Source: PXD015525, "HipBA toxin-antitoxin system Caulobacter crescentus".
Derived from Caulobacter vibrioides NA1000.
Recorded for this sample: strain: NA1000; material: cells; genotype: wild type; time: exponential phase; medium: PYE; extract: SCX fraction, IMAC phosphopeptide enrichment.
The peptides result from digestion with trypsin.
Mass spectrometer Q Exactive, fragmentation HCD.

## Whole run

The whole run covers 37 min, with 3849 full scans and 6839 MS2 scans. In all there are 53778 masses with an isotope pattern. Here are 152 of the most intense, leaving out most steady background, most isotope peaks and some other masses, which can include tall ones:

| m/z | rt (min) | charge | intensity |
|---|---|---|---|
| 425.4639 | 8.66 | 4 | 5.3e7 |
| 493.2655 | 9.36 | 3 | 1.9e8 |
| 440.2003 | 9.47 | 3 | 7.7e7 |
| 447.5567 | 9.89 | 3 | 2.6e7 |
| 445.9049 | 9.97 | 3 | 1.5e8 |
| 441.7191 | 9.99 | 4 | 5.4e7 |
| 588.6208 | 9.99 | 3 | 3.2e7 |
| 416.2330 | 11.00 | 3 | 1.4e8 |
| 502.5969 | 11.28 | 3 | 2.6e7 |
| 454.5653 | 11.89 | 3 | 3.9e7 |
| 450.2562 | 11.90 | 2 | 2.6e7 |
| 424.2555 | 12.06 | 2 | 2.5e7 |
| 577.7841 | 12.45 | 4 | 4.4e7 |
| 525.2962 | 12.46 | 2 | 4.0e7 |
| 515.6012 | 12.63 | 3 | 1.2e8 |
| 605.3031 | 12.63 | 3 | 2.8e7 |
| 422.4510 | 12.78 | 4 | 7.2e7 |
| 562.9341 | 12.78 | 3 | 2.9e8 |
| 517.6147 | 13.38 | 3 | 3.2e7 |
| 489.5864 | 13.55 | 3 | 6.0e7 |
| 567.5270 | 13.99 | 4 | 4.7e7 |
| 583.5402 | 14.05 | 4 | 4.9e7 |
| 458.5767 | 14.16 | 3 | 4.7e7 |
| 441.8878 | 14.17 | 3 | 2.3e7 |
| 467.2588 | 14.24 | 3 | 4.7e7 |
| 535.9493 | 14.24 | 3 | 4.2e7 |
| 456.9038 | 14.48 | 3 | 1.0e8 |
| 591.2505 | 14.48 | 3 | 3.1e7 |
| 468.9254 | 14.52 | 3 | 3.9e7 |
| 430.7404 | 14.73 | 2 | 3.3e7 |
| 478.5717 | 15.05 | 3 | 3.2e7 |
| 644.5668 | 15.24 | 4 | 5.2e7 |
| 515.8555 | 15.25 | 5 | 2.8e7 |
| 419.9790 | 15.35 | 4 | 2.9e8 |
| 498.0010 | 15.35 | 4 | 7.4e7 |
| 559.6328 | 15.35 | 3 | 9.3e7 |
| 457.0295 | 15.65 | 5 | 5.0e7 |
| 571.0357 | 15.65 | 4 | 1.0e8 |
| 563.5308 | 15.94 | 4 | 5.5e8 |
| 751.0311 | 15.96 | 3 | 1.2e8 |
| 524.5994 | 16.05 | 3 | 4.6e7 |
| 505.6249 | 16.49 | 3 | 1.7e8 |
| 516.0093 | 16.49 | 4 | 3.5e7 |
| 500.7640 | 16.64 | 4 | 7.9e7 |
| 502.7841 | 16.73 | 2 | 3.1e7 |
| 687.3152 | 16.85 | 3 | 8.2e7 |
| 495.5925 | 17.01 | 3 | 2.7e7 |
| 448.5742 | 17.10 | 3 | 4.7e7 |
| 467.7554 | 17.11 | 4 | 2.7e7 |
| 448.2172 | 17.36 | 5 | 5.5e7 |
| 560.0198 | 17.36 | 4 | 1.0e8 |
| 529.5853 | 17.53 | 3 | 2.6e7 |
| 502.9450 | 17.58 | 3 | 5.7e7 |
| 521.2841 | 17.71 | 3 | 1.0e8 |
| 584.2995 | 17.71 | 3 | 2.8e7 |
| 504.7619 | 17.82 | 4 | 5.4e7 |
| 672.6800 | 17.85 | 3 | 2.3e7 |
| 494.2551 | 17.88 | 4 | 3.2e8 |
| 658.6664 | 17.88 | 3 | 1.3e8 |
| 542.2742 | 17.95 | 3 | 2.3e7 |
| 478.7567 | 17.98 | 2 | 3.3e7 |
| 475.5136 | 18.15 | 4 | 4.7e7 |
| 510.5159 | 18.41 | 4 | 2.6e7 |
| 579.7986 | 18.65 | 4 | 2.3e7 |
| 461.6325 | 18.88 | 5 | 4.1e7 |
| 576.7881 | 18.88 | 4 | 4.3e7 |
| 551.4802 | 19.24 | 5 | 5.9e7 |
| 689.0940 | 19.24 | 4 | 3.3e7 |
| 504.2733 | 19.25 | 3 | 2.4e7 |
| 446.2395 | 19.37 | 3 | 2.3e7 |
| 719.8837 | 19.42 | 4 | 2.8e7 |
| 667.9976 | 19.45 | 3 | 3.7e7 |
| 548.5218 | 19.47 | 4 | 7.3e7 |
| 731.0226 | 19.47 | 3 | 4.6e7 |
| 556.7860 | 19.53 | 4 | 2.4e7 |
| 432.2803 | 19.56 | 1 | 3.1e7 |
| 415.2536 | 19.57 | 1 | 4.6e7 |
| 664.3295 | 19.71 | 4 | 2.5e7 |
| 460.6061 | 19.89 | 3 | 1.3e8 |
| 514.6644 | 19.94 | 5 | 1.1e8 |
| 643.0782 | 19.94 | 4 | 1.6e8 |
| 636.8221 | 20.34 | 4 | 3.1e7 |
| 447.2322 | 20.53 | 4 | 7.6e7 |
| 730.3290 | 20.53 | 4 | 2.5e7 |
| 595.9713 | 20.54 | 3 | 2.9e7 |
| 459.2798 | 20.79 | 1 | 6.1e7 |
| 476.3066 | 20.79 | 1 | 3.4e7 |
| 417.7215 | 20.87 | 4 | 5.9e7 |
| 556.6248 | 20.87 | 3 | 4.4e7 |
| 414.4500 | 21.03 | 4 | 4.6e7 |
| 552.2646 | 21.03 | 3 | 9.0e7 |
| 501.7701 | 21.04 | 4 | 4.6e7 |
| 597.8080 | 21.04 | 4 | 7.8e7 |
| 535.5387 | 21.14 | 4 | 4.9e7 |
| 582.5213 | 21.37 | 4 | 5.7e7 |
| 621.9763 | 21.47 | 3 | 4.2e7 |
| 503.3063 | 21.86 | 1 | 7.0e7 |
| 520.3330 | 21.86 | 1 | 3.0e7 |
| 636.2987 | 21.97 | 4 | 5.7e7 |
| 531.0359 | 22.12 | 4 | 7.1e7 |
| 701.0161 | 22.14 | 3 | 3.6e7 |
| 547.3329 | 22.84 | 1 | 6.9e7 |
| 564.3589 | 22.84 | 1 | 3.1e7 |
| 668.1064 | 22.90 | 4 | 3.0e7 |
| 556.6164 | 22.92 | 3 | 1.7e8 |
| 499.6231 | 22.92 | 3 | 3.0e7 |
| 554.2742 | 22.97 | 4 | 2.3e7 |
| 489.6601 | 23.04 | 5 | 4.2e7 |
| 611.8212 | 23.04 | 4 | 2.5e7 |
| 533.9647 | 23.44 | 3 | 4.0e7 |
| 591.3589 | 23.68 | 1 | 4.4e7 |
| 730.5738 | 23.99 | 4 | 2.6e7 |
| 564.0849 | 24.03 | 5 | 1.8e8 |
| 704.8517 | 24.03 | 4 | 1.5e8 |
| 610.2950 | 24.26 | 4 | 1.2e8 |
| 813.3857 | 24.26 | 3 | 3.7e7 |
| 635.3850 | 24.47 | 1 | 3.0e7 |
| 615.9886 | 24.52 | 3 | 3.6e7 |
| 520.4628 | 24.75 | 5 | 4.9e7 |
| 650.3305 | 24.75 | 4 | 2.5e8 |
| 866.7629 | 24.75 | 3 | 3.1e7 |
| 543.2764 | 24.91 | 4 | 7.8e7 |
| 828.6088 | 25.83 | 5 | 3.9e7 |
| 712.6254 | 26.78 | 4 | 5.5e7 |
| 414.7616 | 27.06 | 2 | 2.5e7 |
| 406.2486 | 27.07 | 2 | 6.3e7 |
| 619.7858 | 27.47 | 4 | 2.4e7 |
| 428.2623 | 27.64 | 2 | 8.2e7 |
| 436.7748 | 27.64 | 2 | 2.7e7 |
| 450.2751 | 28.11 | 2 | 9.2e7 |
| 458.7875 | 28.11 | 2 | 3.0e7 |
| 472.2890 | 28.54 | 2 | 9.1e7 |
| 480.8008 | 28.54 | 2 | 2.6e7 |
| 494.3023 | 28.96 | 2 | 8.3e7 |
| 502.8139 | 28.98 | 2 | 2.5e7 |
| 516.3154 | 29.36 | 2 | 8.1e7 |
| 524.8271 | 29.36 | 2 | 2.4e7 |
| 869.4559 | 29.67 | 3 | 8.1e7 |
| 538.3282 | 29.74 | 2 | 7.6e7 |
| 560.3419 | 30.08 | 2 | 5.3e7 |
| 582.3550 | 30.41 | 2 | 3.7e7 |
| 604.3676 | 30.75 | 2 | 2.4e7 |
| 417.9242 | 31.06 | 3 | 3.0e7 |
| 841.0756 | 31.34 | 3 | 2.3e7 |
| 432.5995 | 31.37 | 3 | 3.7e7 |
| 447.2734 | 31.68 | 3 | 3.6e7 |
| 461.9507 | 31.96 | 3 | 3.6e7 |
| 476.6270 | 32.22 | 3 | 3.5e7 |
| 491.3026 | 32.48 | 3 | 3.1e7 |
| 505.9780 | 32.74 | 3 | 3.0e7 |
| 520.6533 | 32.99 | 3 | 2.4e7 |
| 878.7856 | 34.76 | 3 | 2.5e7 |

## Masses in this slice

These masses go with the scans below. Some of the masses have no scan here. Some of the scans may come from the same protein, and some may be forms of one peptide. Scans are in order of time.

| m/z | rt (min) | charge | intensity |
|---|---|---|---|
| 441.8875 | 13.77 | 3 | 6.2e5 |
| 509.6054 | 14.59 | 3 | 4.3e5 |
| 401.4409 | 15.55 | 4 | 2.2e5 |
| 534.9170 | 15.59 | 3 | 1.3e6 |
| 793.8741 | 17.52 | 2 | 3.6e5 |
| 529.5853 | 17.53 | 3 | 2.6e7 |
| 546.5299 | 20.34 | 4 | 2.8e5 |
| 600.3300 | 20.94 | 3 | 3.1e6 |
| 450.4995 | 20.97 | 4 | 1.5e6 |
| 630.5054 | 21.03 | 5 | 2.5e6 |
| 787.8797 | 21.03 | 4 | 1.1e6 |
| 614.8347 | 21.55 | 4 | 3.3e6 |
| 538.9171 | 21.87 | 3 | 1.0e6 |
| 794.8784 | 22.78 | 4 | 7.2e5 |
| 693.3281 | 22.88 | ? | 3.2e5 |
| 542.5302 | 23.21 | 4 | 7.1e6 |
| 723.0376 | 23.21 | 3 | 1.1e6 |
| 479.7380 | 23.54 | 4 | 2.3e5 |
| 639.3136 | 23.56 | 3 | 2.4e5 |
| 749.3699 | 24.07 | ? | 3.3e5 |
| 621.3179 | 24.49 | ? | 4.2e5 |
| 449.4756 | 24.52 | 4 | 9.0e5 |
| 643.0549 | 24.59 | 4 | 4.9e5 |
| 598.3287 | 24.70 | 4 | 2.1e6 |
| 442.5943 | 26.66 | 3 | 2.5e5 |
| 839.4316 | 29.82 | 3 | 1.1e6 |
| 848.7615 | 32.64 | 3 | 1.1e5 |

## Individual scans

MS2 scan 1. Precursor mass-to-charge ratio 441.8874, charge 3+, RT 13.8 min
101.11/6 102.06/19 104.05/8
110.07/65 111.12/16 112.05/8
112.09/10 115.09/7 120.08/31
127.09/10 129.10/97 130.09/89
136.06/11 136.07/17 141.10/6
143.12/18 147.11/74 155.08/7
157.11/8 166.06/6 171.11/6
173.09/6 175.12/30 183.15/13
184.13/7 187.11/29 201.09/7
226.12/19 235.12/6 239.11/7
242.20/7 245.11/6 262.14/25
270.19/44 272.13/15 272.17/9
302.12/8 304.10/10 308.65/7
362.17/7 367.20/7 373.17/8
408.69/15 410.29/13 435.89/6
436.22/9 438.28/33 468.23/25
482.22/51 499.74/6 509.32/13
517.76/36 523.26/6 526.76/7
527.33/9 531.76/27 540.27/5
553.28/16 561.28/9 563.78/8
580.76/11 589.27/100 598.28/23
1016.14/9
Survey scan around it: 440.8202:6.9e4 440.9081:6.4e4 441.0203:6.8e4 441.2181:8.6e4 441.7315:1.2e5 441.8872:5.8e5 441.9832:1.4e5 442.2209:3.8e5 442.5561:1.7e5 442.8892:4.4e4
Interpreted peaks: 147.11 y1 +K | 262.14 y2 +D | 526.76 y9++ | 272.13 b2 +RD | 308.65 b5++ +MGR | 373.17 b6++ +E | 408.69 b7++ +A | 482.22 b8++ +F | 531.76 b9++ +V | 589.27 b10++ +D | 129.10 y1-H2O | 130.09 y1-NH3 | 245.11 y2-NH3 | 517.76 y9-H2O++ | 580.76 b10-NH3++ | 435.89 prec-H2O+++ | 436.22 prec-NH3+++ | 173.09 EA-CO internal | 201.09 EA internal | 304.10 DMG internal | 101.11 Imm-K | 102.06 Imm-E | 104.05 Imm-M | 112.09 Imm-R-NH3 | 120.08 Imm-F
Call: RDMGREAFVDK, 0.99
From: Valine--tRNA ligase (valS, Q9A8N3)

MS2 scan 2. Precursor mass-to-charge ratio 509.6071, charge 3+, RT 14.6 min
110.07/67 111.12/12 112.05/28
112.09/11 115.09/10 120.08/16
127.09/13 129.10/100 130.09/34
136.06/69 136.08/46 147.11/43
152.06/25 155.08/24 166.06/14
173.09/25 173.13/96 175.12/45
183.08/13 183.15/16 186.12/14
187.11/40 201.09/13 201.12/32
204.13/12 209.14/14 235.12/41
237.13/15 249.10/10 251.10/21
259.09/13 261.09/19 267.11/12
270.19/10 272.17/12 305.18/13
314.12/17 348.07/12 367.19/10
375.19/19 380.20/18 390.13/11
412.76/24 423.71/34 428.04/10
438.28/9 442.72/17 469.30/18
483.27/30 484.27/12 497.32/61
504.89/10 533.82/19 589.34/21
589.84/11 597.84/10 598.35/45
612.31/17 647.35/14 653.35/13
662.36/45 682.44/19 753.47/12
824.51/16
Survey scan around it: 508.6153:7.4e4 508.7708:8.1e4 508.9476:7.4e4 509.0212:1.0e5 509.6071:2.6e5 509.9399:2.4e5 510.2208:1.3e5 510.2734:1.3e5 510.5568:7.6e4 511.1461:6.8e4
Interpreted peaks: 147.11 y1 +K | 497.32 y4 +PPR | 682.44 y6 +GK | 753.47 y7 +A | 824.51 y8 +A | 412.76 y8++ | 469.30 y9++ +I | 533.82 y10++ +E | 598.35 y11++ +E | 201.09 b2 +EA | 129.10 y1-H2O | 130.09 y1-NH3 | 589.34 y11-H2O++ | 589.84 y11-NH3++ | 183.08 b2-H2O | 314.12 b3-H2O | 173.09 a2 | 390.13 MEE internal | 112.09 Imm-R-NH3
Call: EAMEEIAAGKPPRK, 0.99
From: Phytoene/squalene synthase family protein (CCNA_02066, A0A0H3CB12)

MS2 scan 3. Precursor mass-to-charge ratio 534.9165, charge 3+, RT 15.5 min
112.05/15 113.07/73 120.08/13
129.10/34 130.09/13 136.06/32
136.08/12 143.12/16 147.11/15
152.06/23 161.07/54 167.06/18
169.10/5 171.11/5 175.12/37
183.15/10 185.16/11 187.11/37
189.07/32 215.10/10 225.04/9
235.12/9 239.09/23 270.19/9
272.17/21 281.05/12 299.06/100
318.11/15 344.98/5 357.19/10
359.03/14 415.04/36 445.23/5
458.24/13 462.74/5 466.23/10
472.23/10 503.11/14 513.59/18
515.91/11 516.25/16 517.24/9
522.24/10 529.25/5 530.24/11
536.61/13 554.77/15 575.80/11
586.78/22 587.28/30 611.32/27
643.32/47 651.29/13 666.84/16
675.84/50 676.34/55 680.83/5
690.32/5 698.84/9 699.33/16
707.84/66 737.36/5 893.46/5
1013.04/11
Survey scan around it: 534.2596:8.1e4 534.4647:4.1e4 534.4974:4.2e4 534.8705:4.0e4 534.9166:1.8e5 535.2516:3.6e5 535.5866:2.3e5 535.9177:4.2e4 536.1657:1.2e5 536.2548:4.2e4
Interpreted peaks: 175.12 y1 +R | 522.24 y4 +AM(ox)E | 530.24 y8++ | 586.78 y9++ +I | 643.32 y10++ +I | 707.84 y11++ +E | 472.23 y11+++ | 515.91 y12+++ +M | 189.07 b2 +GM | 318.11 b3 +E | 458.24 y4-CH4SO | 587.28 y5-CH4SO | 554.77 y9-CH4SO++ | 611.32 y10-CH4SO++ | 675.84 y11-CH4SO++ | 698.84 y11-H2O++ | 699.33 y11-NH3++ | 161.07 a2 | 513.59 prec-CH4SO+++ | 516.25 y12+++ iso1 | 676.34 y11-CH4SO++ iso1
Call: GMEIIRDHEAM(ox)ER, 0.99
From: Carbamoyl phosphate synthase large chain (carB, Q9A4D6)

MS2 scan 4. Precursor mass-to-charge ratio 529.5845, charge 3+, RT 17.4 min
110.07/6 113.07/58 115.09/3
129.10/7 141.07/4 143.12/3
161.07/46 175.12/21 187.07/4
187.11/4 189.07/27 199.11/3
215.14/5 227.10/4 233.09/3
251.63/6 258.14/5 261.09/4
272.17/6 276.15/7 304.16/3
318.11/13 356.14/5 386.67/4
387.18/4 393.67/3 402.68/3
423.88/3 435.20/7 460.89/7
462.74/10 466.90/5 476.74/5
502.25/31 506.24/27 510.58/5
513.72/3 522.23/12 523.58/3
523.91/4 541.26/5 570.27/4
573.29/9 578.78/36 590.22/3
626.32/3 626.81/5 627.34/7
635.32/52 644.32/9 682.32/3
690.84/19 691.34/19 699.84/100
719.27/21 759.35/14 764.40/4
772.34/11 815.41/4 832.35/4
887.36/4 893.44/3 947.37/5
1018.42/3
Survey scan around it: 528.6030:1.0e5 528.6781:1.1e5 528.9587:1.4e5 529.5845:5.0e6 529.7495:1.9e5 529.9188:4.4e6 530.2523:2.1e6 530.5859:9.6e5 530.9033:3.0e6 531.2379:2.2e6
Relative to scan 3, the neutral mass is about 16.00 Da lighter. The peaks in common include that scan's b2, b3 and y1. Moved by the same mass, divided by the ion's charge: scan 3's y4 to 506.24, y8++ to 522.23, y9++ to 578.78, y10++ to 635.32, y11++ to 699.84.
Interpreted peaks: 175.12 y1 +R | 304.16 y2 +E | 435.20 y3 +M | 506.24 y4 +A | 772.34 y6 +HE | 386.67 y6++ | 887.36 y7 +D | 522.23 y8++ +R | 578.78 y9++ +I | 635.32 y10++ +I | 423.88 y10+++ | 699.84 y11++ +E | 466.90 y11+++ | 510.58 y12+++ +M | 189.07 b2 +GM | 318.11 b3 +E | 815.41 b7 | 476.74 b8++ +H | 541.26 b9++ +E | 513.72 y8-NH3++ | 570.27 y9-NH3++ | 626.32 y10-H2O++ | 626.81 y10-NH3++ | 690.84 y11-H2O++ | 161.07 a2 | 523.58 prec-H2O+++ | 233.09 ME-CO internal | 261.09 ME internal | 110.07 Imm-H | 523.91 prec-H2O+++ iso1 | 691.34 y11-H2O++ iso1
Call: GMEIIRDHEAMER, 0.99
From: Carbamoyl phosphate synthase large chain (carB, Q9A4D6)

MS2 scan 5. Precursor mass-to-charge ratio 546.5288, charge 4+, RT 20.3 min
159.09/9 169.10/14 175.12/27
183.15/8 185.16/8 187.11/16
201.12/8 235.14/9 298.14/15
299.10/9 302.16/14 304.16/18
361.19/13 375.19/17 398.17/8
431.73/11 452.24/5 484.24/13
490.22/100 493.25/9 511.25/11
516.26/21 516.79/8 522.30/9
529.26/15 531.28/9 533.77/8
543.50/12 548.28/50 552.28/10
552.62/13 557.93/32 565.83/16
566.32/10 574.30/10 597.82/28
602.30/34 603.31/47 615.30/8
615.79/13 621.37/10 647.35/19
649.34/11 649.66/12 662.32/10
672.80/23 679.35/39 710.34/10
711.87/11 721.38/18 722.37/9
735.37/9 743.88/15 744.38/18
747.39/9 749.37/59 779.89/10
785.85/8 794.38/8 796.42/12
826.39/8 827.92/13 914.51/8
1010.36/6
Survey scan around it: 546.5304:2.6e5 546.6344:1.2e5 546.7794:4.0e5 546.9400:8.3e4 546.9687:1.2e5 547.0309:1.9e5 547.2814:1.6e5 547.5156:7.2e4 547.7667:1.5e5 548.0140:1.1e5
Interpreted peaks: 548.28 y9++ | 597.82 y10++ +V | 679.35 y11++ +Y | 743.88 y12++ +E | 827.92 y14++ +PA | 552.28 y14+++ | 529.26 b5 | 826.39 b8 +PAE | 565.83 y10-CH4SO++ | 647.35 y11-CH4SO++ | 711.87 y12-CH4SO++ | 735.37 y12-NH3++ | 511.25 b5-H2O | 552.62 y14+++ iso1 | 744.38 y12++ iso1
Call: LNDSVPAEYVGM(ox)DRFVARK, 0.90
From: Valine--tRNA ligase (valS, Q9A8N3)

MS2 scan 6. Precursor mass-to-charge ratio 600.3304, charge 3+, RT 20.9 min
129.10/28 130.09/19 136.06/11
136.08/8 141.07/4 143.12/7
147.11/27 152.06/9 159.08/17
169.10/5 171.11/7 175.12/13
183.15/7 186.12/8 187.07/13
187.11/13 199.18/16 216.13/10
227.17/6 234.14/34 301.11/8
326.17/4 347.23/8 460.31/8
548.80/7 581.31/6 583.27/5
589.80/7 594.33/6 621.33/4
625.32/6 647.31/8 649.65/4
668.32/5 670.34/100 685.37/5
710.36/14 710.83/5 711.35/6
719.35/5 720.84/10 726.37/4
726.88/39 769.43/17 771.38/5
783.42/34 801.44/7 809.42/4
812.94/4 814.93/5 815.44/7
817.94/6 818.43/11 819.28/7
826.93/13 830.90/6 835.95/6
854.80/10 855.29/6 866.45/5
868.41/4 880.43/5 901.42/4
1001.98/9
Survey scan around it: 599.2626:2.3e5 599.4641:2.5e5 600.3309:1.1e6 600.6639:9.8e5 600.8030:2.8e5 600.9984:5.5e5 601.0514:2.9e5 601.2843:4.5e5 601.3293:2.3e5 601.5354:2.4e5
Interpreted peaks: 147.11 y1 +K | 234.14 y2 +S | 347.23 y3 +L | 460.31 y4 +I | 548.80 b9++ | 670.34 b12++ +AGD | 726.88 b13++ +I | 783.42 b14++ +L | 826.93 b15++ +S | 129.10 y1-H2O | 130.09 y1-NH3 | 216.13 y2-H2O | 817.94 b15-H2O++ | 594.33 prec-H2O+++ | 159.08 DA-CO internal | 187.07 DA internal | 199.18 IL-CO internal | 227.17 IL internal | 818.43 b15-H2O++ iso1
Call: ARLNEQIRDAGDILSK, 0.55; alternatively ARLNEQIRDAGDLLSK, 0.30
I/L variants: identical fragment masses.
From: diguanylate cyclase (dgcB, A0A0H3CAN8)

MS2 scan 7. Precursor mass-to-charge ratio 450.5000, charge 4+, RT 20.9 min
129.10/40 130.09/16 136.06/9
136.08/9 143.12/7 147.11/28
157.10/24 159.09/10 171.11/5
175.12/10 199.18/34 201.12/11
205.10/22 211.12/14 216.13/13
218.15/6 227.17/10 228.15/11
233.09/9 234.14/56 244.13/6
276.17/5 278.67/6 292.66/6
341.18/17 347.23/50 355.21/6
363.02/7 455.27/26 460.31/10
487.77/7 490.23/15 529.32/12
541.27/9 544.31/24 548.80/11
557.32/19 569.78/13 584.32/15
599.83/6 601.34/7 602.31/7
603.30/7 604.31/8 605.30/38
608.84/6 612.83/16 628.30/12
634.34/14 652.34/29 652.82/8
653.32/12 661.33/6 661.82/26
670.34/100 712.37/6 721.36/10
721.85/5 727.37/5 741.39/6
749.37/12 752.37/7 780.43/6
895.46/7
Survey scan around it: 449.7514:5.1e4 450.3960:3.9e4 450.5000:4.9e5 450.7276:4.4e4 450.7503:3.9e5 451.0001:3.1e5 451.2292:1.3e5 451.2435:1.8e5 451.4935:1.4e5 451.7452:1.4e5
Interpreted peaks: 147.11 y1 +K | 234.14 y2 +S | 347.23 y3 +L | 460.31 y4 +I | 487.77 y9++ | 544.31 y10++ +I | 228.15 b2 +AR | 455.27 b4 +LN | 584.32 b5 +E | 292.66 b5++ | 712.37 b6 +Q | 548.80 b9++ +IRD | 612.83 b11++ +AG | 670.34 b12++ +D | 129.10 y1-H2O | 130.09 y1-NH3 | 216.13 y2-H2O | 599.83 y11-NH3++ | 721.36 y13-NH3++ | 211.12 b2-NH3 | 604.31 b11-NH3++ | 661.33 b12-H2O++ | 661.82 b12-NH3++ | 199.18 IL-CO internal | 201.12 LS internal | 227.17 IL internal
Call: ARLNEQIRDAGDILSK, 0.65; alternatively ARLNEQIRDAGDLLSK, 0.35
I/L variants: identical fragment masses.
From: diguanylate cyclase (dgcB, A0A0H3CAN8)

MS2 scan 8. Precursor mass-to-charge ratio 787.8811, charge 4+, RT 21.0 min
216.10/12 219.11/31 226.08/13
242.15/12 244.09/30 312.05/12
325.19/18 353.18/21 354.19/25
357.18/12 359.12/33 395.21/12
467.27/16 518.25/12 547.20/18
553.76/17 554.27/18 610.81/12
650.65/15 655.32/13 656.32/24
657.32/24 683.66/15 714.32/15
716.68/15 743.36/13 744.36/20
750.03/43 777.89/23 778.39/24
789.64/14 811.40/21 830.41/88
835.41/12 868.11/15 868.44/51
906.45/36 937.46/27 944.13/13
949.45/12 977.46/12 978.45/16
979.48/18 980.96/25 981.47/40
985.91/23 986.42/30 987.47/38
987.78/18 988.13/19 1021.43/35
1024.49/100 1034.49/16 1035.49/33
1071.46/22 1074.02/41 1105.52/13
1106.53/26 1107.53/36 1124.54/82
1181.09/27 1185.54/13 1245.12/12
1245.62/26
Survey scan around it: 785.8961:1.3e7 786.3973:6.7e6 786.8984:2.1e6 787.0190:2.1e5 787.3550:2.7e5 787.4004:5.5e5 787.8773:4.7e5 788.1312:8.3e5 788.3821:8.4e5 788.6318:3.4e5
Interpreted peaks: 1185.54 y11 | 657.32 y12++ +K | 835.41 y15++ +AER | 937.46 y17++ +GF | 980.96 y18++ +S | 1024.49 y19++ +S | 1074.02 y20++ +V | 1124.54 y21++ +T | 750.03 y21+++ | 1181.09 y22++ +I | 811.40 y23+++ +A | 1245.12 y24++ +G | 830.41 y24+++ | 868.11 y25+++ +L | 906.45 y26+++ +D | 949.45 y27+++ +E | 987.47 y28+++ +N | 547.20 b5 | 1071.46 y10-NH3 | 216.10 TN internal | 219.11 FA internal | 226.08 NE-H2O internal | 242.15 LGA internal | 244.09 NE internal | 357.18 DLGA internal | 359.12 NED internal | 1245.62 y24++ iso1
Call: STNEDLGAITVSSGFAERKPGESGHSVMER, 0.99
From: diguanylate cyclase (dgcB, A0A0H3CAN8)

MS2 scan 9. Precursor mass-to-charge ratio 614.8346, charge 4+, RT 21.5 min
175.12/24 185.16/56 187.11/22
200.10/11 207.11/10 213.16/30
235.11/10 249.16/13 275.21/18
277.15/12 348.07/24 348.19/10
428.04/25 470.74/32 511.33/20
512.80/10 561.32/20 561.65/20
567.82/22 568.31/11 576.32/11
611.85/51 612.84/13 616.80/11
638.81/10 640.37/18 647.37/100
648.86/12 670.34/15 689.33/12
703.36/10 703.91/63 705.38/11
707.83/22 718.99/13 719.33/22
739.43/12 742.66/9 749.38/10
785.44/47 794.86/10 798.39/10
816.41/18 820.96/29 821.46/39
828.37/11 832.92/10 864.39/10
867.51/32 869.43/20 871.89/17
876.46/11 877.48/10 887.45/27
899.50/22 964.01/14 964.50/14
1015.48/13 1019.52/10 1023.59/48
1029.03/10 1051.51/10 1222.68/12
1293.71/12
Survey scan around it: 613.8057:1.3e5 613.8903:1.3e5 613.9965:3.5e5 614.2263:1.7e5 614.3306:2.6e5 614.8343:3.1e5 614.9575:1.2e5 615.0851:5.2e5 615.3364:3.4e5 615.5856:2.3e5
Interpreted peaks: 275.21 y2 +KK | 511.33 y4 +HV | 640.37 y5 +E | 867.51 y7 +QV | 1023.59 y9 +GV | 576.32 y10++ +Q | 1222.68 y11 +A | 611.85 y11++ | 1293.71 y12 +A | 647.37 y12++ | 703.91 y13++ +L | 785.44 y14++ +Y | 820.96 y15++ +A | 964.01 y18++ +GTQ | 213.16 b2 +VL | 816.41 b8 | 887.45 b9 +A | 567.82 y10-NH3++ | 670.34 b7-H2O | 798.39 b8-H2O | 869.43 b9-H2O | 185.16 a2 | 200.10 QA internal | 207.11 AY-CO internal | 235.11 AY internal | 249.16 YL-CO internal | 277.15 YL internal | 348.19 AYL internal | 821.46 y15++ iso1
Call: VLSTEGTQAYLAAQGVQVEHVKK, 0.99
From: Carbamoyl phosphate synthase large chain (carB, Q9A4D6)

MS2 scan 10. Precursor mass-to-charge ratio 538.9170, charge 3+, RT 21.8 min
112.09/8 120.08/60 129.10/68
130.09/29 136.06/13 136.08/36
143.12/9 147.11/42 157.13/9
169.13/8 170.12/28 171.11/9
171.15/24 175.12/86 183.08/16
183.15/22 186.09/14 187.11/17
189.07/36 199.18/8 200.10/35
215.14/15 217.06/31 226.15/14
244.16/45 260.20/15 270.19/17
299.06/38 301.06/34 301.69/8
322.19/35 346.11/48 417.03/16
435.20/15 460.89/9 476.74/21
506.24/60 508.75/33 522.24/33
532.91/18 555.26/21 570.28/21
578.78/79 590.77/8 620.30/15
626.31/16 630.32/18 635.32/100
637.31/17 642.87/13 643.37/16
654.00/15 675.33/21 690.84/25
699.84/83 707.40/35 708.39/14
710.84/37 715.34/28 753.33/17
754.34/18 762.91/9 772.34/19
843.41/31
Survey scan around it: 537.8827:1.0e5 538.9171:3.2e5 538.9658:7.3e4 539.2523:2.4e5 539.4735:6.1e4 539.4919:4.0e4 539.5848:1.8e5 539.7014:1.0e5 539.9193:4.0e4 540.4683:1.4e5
Against scan 4, this peptide measures about 28.00 Da heavier. The peaks in common include that scan's y1, y3, y4, y6, y8++, y9++, y10++ and y11++. Moved by the same mass, divided by the ion's charge: that scan's b2 to 217.06, b3 to 346.11, b7 to 843.41, b9++ to 555.26.
Interpreted peaks: 175.12 y1 +R | 435.20 y3 +ME | 506.24 y4 +A | 772.34 y6 +HE | 522.24 y8++ +RD | 578.78 y9++ +I | 635.32 y10++ +I | 699.84 y11++ +E | 217.06 b2 +(fo)-GM | 346.11 b3 +E | 843.41 b7 | 555.26 b9++ +HE | 590.77 b10++ +A | 570.28 y9-NH3++ | 626.31 y10-H2O++ | 690.84 y11-H2O++ | 189.07 a2 | 532.91 prec-H2O+++ | 270.19 IR internal | 112.09 Imm-R-NH3
Call: (fo)-GMEIIRDHEAMER, 0.80
From: Carbamoyl phosphate synthase large chain (carB, Q9A4D6), if the peptide is right

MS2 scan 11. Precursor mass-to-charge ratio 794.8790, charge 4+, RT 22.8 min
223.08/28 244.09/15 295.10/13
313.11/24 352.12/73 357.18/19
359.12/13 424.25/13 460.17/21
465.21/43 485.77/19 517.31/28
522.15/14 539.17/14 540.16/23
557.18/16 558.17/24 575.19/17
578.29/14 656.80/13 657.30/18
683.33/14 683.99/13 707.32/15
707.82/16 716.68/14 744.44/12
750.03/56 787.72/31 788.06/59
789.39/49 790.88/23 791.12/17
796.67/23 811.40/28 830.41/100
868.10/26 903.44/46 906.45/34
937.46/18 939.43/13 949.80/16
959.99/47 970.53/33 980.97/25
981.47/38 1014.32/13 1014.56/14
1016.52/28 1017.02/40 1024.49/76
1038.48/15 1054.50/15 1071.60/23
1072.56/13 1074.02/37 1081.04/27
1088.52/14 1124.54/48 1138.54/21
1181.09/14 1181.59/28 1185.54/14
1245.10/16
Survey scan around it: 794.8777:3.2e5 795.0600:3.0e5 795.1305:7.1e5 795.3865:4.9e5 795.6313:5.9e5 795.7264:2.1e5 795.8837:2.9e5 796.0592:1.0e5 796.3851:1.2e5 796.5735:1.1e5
Interpreted peaks: 1185.54 y11 | 937.46 y17++ | 980.97 y18++ +S | 1024.49 y19++ +S | 683.33 y19+++ | 1074.02 y20++ +V | 1124.54 y21++ +T | 750.03 y21+++ | 1181.09 y22++ +I | 787.72 y22+++ | 811.40 y23+++ +A | 1245.10 y24++ +G | 830.41 y24+++ | 868.10 y25+++ +L | 906.45 y26+++ +D | 460.17 b4 | 575.19 b5 +D | 790.88 y14-H2O++ | 313.11 b3-H2O | 557.18 b5-H2O | 558.17 b5-NH3 | 357.18 DLGA internal | 359.12 NED internal | 788.06 y22+++ iso1 | 981.47 y18++ iso1 | 1181.59 y22++ iso1
Call: (fo)-STNEDLGAITVSSGFAERKPGESGHSVMER, 0.25; alternatively ST(fo)NEDLGAITVSSGFAERKPGESGHSVMER, 0.05
The peaks do not settle the modification site.
From: diguanylate cyclase (dgcB, A0A0H3CAN8), if the peptide is right

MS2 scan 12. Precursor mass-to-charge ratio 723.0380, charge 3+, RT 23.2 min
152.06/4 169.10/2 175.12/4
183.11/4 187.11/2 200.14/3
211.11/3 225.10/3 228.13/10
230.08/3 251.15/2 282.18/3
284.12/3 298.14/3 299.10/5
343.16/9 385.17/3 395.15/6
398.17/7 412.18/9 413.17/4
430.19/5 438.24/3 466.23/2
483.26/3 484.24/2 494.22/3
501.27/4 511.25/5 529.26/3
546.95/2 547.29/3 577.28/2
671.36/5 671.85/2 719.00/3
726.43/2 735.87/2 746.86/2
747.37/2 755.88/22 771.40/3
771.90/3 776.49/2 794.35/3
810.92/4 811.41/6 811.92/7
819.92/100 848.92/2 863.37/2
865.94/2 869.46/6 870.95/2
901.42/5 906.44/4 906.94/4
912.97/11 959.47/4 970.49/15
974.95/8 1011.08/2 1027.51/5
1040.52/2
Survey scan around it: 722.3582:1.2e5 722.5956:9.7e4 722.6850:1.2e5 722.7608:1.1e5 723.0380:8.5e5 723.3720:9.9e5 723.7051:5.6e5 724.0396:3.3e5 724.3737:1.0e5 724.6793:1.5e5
Relative to scan 5, this peptide measures about 15.99 Da lighter. Shared peaks include that scan's b5. Moved by the same mass, divided by the ion's charge: scan 5's y11++ to 671.36, y14++ to 819.92.
Interpreted peaks: 776.49 y6 | 671.36 y11++ | 771.40 y13++ +AE | 819.92 y14++ +P | 869.46 y15++ +V | 912.97 y16++ +S | 970.49 y17++ +D | 1027.51 y18++ +N | 228.13 b2 +LN | 343.16 b3 +D | 430.19 b4 +S | 529.26 b5 +V | 810.92 y14-H2O++ | 811.41 y14-NH3++ | 211.11 b2-NH3 | 412.18 b4-H2O | 413.17 b4-NH3 | 511.25 b5-H2O | 200.14 a2 | 501.27 a5 | 169.10 PA internal | 187.11 SV internal | 230.08 ND internal | 298.14 PAE internal | 771.90 y13++ iso1 | 811.92 y14-NH3++ iso1
Call: LNDSVPAEYVGMDRFVARK, 0.99
From: Valine--tRNA ligase (valS, Q9A8N3)

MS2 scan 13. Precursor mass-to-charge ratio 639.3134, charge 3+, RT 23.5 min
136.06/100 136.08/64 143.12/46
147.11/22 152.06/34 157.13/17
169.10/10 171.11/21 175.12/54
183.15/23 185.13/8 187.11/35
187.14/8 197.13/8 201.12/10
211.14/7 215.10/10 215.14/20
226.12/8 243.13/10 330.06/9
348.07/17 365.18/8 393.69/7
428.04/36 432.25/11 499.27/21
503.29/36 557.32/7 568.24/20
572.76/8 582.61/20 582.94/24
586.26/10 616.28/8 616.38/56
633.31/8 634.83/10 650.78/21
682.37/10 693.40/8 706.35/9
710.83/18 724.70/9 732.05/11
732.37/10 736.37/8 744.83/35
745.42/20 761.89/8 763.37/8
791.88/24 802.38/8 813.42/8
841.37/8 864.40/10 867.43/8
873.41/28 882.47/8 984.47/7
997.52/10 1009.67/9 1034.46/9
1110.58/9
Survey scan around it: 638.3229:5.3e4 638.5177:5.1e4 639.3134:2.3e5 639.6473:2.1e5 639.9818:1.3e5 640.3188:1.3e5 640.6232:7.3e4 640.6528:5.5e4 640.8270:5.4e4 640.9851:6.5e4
Interpreted peaks: 175.12 y1 +R | 432.25 y4 +AVS | 503.29 y5 +A | 616.38 y6 +L | 745.42 y7 +E | 882.47 y8 +H | 1110.58 y10 +LD | 763.37 y13++ +DHY | 791.88 y14++ +G | 873.41 y15++ +Y | 582.61 y15+++ | 171.11 b2 +GL | 1034.46 b9 | 586.26 b10++ +H | 650.78 b11++ +E | 864.40 y15-H2O++ | 143.12 a2 | 633.31 prec-H2O+++ | 136.08 Imm-Y
Call: GLYGDHYLDHELAAVSR, 0.99
From: Acetyltransferase (CCNA_01537, A0A0H3C6U6)

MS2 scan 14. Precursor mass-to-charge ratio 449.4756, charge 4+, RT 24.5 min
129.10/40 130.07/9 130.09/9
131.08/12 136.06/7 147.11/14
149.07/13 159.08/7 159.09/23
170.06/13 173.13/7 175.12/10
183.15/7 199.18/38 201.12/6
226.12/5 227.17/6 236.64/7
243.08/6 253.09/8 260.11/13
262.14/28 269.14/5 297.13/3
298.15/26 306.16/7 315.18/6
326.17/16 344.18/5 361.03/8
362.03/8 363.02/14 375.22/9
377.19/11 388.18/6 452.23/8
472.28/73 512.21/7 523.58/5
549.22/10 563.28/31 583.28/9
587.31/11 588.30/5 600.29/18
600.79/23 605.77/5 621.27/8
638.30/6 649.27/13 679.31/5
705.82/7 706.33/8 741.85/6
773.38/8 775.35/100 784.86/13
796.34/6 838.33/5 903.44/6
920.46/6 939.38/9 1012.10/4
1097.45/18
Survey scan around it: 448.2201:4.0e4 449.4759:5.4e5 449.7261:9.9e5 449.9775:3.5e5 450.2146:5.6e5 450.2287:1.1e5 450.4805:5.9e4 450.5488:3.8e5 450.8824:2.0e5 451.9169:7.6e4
Interpreted peaks: 147.11 y1 +K | 262.14 y2 +D | 375.22 y3 +L | 472.28 y4 +P | 236.64 y4++ | 587.31 y5 +D | 773.38 y6 +W | 920.46 y7 +F | 705.82 y11++ | 784.86 y13++ +SA | 523.58 y13+++ | 227.17 b2 +II | 129.10 y1-H2O | 130.09 y1-NH3 | 199.18 a2 | 326.17 DPL internal | 159.09 Imm-W | 706.33 y11++ iso1
Call: IISATHDHFWDPLDK, 0.99
From: Ferritin-like superfamily protein (CCNA_03593, A0A0H3CDI1)

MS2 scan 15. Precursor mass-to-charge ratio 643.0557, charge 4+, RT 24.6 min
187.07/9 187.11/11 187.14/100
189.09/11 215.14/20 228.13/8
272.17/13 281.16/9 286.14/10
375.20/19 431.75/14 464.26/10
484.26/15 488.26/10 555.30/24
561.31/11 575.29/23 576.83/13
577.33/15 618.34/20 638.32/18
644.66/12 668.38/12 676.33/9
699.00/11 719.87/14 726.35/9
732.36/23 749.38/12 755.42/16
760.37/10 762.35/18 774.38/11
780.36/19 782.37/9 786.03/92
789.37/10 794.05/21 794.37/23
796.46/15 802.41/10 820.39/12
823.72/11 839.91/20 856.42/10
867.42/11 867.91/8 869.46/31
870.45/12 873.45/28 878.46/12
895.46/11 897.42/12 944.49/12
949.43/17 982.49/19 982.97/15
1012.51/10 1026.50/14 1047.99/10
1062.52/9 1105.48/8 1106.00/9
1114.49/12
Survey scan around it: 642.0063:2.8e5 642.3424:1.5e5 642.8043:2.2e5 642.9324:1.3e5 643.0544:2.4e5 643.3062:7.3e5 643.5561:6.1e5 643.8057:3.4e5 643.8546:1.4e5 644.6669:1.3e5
Interpreted peaks: 464.26 y4 | 561.31 y5 +P | 281.16 y5++ | 618.34 y6 +G | 749.38 y7 +M | 839.91 y15++ | 897.42 y16++ +D | 982.49 y18++ +GL | 1047.99 y19++ +M | 699.00 y19+++ | 794.05 y22+++ +GEV | 189.09 b2 +ST | 732.36 y7-NH3 | 789.37 y8-NH3
Call: STGEVMGLDWKRDGETGMGPAFAR isolated at M+1, 0.90
From: Carbamoyl phosphate synthase large chain (carB, Q9A4D6)

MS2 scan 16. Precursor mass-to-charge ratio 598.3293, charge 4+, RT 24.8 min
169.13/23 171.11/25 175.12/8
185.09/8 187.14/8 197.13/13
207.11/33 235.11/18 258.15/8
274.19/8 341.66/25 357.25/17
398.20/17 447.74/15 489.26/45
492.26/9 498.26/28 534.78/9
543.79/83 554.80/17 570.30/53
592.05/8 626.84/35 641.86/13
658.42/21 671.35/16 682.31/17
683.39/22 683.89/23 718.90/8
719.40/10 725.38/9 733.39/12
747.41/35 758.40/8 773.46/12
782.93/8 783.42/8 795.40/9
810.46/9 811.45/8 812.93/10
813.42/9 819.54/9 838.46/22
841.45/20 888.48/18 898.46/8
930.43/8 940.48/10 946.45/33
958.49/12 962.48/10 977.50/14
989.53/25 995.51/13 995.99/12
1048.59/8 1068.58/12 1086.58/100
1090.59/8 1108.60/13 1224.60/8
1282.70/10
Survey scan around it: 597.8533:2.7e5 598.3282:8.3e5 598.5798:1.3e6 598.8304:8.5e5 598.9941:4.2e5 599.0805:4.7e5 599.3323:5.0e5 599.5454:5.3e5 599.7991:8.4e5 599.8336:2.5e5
Interpreted peaks: 658.42 y5 | 888.48 y7 +DD | 989.53 y8 +T | 1086.58 y9 +P | 543.79 y9++ | 1282.70 y11 +PV | 641.86 y11++ | 185.09 b2 +PS | 682.31 b7 | 341.66 b7++ | 795.40 b8 +L | 398.20 b8++ | 447.74 b9++ +V | 995.51 b10 +T | 498.26 b10++ | 1108.60 b11 +L | 554.80 b11++ | 1068.58 y9-H2O | 534.78 y9-H2O++ | 977.50 b10-H2O | 489.26 b10-H2O++ | 1090.59 b11-H2O | 258.15 a3 | 169.13 PV-CO internal | 197.13 PV internal
Call: PSTSTAHLVTLPVPTDDLRIEK, 0.99
From: Phospho-2-dehydro-3-deoxyheptonate aldolase (CCNA_01463, A0A0H3C6M7)

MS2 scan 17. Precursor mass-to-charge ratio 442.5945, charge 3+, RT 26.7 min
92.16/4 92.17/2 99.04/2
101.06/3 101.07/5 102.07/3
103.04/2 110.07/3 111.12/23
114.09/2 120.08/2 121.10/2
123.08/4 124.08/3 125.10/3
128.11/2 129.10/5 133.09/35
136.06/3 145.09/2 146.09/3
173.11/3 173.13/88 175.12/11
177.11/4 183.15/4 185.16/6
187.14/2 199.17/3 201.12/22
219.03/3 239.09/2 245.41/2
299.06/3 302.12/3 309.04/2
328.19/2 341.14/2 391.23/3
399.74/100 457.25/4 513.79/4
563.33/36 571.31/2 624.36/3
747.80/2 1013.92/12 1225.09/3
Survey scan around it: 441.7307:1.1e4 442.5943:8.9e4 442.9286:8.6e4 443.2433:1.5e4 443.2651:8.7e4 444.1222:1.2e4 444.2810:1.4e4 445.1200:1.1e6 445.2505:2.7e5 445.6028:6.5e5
Interpreted peaks: 175.12 y1 +R | 399.74 y6++ | 457.25 y7++ +D | 513.79 y8++ +L | 563.33 y9++ +V | 201.12 b2 +TV | 571.31 y4-NH3 | 391.23 y6-NH3++ | 173.13 a2 | 328.19 VLD internal | 624.36 PLAWR internal
Call: TVVLDPLAWRR, 0.85
From: DUF2491 domain-containing protein (CCNA_02449, A0A0H3C9T3)

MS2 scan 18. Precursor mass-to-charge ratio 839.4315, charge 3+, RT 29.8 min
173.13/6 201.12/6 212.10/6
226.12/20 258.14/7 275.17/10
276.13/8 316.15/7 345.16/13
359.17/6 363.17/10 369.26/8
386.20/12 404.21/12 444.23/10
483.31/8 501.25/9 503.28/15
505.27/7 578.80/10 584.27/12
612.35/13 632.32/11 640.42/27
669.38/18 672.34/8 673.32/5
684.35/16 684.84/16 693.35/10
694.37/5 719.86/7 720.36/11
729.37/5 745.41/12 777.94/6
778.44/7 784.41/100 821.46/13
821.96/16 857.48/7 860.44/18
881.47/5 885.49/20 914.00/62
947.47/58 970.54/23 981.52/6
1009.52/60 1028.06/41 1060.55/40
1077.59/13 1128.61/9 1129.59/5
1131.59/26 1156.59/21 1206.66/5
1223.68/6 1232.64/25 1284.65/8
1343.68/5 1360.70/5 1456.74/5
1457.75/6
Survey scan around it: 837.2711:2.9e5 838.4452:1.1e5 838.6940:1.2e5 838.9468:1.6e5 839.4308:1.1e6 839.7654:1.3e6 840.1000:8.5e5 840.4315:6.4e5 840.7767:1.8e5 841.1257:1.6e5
Interpreted peaks: 275.17 y2 +QK | 404.21 y3 +E | 503.28 y4 +V | 632.32 y5 +E | 745.41 y6 +L | 860.44 y7 +D | 947.47 y8 +S | 1060.55 y9 +I | 1131.59 y10 +A | 1232.64 y11 +T | 1360.70 y12 +Q | 369.26 b3 +RLV | 483.31 b4 +N | 669.38 b5 +W | 784.41 b6 +D | 881.47 b7 +P | 1009.52 b8 +Q | 505.27 b8++ | 1156.59 b9 +F | 578.80 b9++ | 1284.65 b10 +Q | 693.35 b11++ +T | 1456.74 b12 +A | 258.14 y2-NH3 | 386.20 y3-H2O | 1343.68 y12-NH3 | 672.34 y12-NH3++ | 684.35 b11-H2O++ | 684.84 b11-NH3++ | 719.86 b12-H2O++ | 720.36 b12-NH3++ | 981.52 a8 | 173.13 IS-CO internal | 201.12 IS internal | 226.12 PQ internal | 276.13 QF internal | 316.15 ISD internal | 501.25 PQFQ internal | 1457.75 b12 iso1
Call: RLVNWDPQFQTAISDLEVEQK, 0.99
From: Valine--tRNA ligase (valS, Q9A8N3)

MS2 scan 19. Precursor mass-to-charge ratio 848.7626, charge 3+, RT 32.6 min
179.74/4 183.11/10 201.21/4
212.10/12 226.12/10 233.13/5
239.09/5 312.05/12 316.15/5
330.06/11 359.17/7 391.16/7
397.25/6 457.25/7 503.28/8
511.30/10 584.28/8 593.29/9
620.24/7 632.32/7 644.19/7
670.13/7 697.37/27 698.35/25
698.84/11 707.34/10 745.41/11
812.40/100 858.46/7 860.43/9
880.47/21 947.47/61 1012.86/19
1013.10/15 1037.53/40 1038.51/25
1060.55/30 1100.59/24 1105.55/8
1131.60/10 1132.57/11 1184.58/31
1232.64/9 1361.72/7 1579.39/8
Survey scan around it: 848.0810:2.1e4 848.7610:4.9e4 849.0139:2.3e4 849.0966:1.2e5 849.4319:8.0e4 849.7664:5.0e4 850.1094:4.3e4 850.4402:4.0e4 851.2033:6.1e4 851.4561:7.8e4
Against scan 18, the neutral mass is about 27.99 Da heavier. Shared peaks include scan 18's y4, y5, y6, y7, y8, y9, y10 and y11. Moved by the same mass: scan 18's b3 to 397.25, b4 to 511.30, b5 to 697.37, b6 to 812.40, b8 to 1037.53.
Interpreted peaks: 503.28 y4 | 632.32 y5 +E | 745.41 y6 +L | 860.43 y7 +D | 947.47 y8 +S | 1060.55 y9 +I | 1131.60 y10 +A | 1232.64 y11 +T | 397.25 b3 +(fo)-RLV | 511.30 b4 +N | 697.37 b5 +W | 812.40 b6 +D | 1037.53 b8 +PQ | 1184.58 b9 +F | 707.34 b11++ +QT | 584.28 b9-NH3++ | 698.35 b11-H2O++ | 698.84 b11-NH3++ | 226.12 PQ internal
Call: (fo)-RLVNWDPQFQTAISDLEVEQK, 0.80
From: Valine--tRNA ligase (valS, Q9A8N3), if the peptide is right

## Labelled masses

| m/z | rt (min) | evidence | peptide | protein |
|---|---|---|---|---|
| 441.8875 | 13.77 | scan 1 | RDMGREAFVDK | valS |
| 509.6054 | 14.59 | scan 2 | EAMEEIAAGKPPRK | Phytoene/squalene synthase family protein (A0A0H3CB12) |
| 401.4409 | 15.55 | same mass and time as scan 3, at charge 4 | GMEIIRDHEAM(ox)ER | carB |
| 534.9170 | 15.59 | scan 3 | GMEIIRDHEAM(ox)ER | carB |
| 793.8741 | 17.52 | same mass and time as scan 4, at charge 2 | GMEIIRDHEAMER | carB |
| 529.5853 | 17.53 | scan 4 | GMEIIRDHEAMER | carB |
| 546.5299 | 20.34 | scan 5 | LNDSVPAEYVGM(ox)DRFVARK | valS |
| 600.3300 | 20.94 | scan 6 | ARLNEQIRDAGDILSK (I or L uncertain) | dgcB |
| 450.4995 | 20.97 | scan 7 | ARLNEQIRDAGDILSK (I or L uncertain) | dgcB |
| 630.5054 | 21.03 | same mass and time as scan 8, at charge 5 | STNEDLGAITVSSGFAERKPGESGHSVMER | dgcB |
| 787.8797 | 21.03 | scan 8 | STNEDLGAITVSSGFAERKPGESGHSVMER | dgcB |
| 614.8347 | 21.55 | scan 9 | VLSTEGTQAYLAAQGVQVEHVKK | carB |
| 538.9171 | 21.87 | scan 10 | (fo)-GMEIIRDHEAMER (uncertain) | carB, if the peptide is right |
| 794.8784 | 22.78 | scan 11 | (fo)-STNEDLGAITVSSGFAERKPGESGHSVMER (only a guess) | dgcB, if the peptide is right |
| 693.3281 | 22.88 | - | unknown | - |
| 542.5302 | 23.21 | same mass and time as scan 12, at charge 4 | LNDSVPAEYVGMDRFVARK | valS |
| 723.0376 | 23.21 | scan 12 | LNDSVPAEYVGMDRFVARK | valS |
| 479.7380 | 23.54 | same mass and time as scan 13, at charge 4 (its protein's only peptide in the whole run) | GLYGDHYLDHELAAVSR | Acetyltransferase (A0A0H3C6U6) (rests on one peptide) |
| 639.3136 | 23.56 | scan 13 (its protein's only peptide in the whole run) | GLYGDHYLDHELAAVSR | Acetyltransferase (A0A0H3C6U6) (rests on one peptide) |
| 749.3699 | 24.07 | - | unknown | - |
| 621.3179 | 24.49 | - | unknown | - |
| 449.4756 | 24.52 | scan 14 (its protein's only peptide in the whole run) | IISATHDHFWDPLDK | Ferritin-like superfamily protein (A0A0H3CDI1) (rests on one peptide) |
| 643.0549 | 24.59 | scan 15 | STGEVMGLDWKRDGETGMGPAFAR isolated at M+1 | carB |
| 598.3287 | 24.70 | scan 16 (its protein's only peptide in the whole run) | PSTSTAHLVTLPVPTDDLRIEK | Phospho-2-dehydro-3-deoxyheptonate aldolase (A0A0H3C6M7) (rests on one peptide) |
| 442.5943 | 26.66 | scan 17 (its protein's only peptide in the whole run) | TVVLDPLAWRR | DUF2491 domain-containing protein (A0A0H3C9T3) (rests on one peptide) |
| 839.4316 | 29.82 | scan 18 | RLVNWDPQFQTAISDLEVEQK | valS |
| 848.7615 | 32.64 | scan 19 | (fo)-RLVNWDPQFQTAISDLEVEQK (uncertain) | valS, if the peptide is right |

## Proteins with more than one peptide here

- Scans 1, 5, 12 and 18: 3 peptides of Valine--tRNA ligase (valS, Q9A8N3). These scans cover residues 104-114, 172-192 and 322-340 of its 906 residues. Scan 19 may belong here too.
- Scans 3, 4, 9 and 15: 3 peptides of Carbamoyl phosphate synthase large chain (carB, Q9A4D6). These scans cover residues 736-748, 929-952 and 997-1019 of its 1099 residues. Scan 10 may belong here too.
- Scans 6, 7 and 8: 2 peptides of diguanylate cyclase (dgcB, A0A0H3CAN8). These scans cover residues 80-95 and 295-324 of its 353 residues. Scan 11 may belong here too.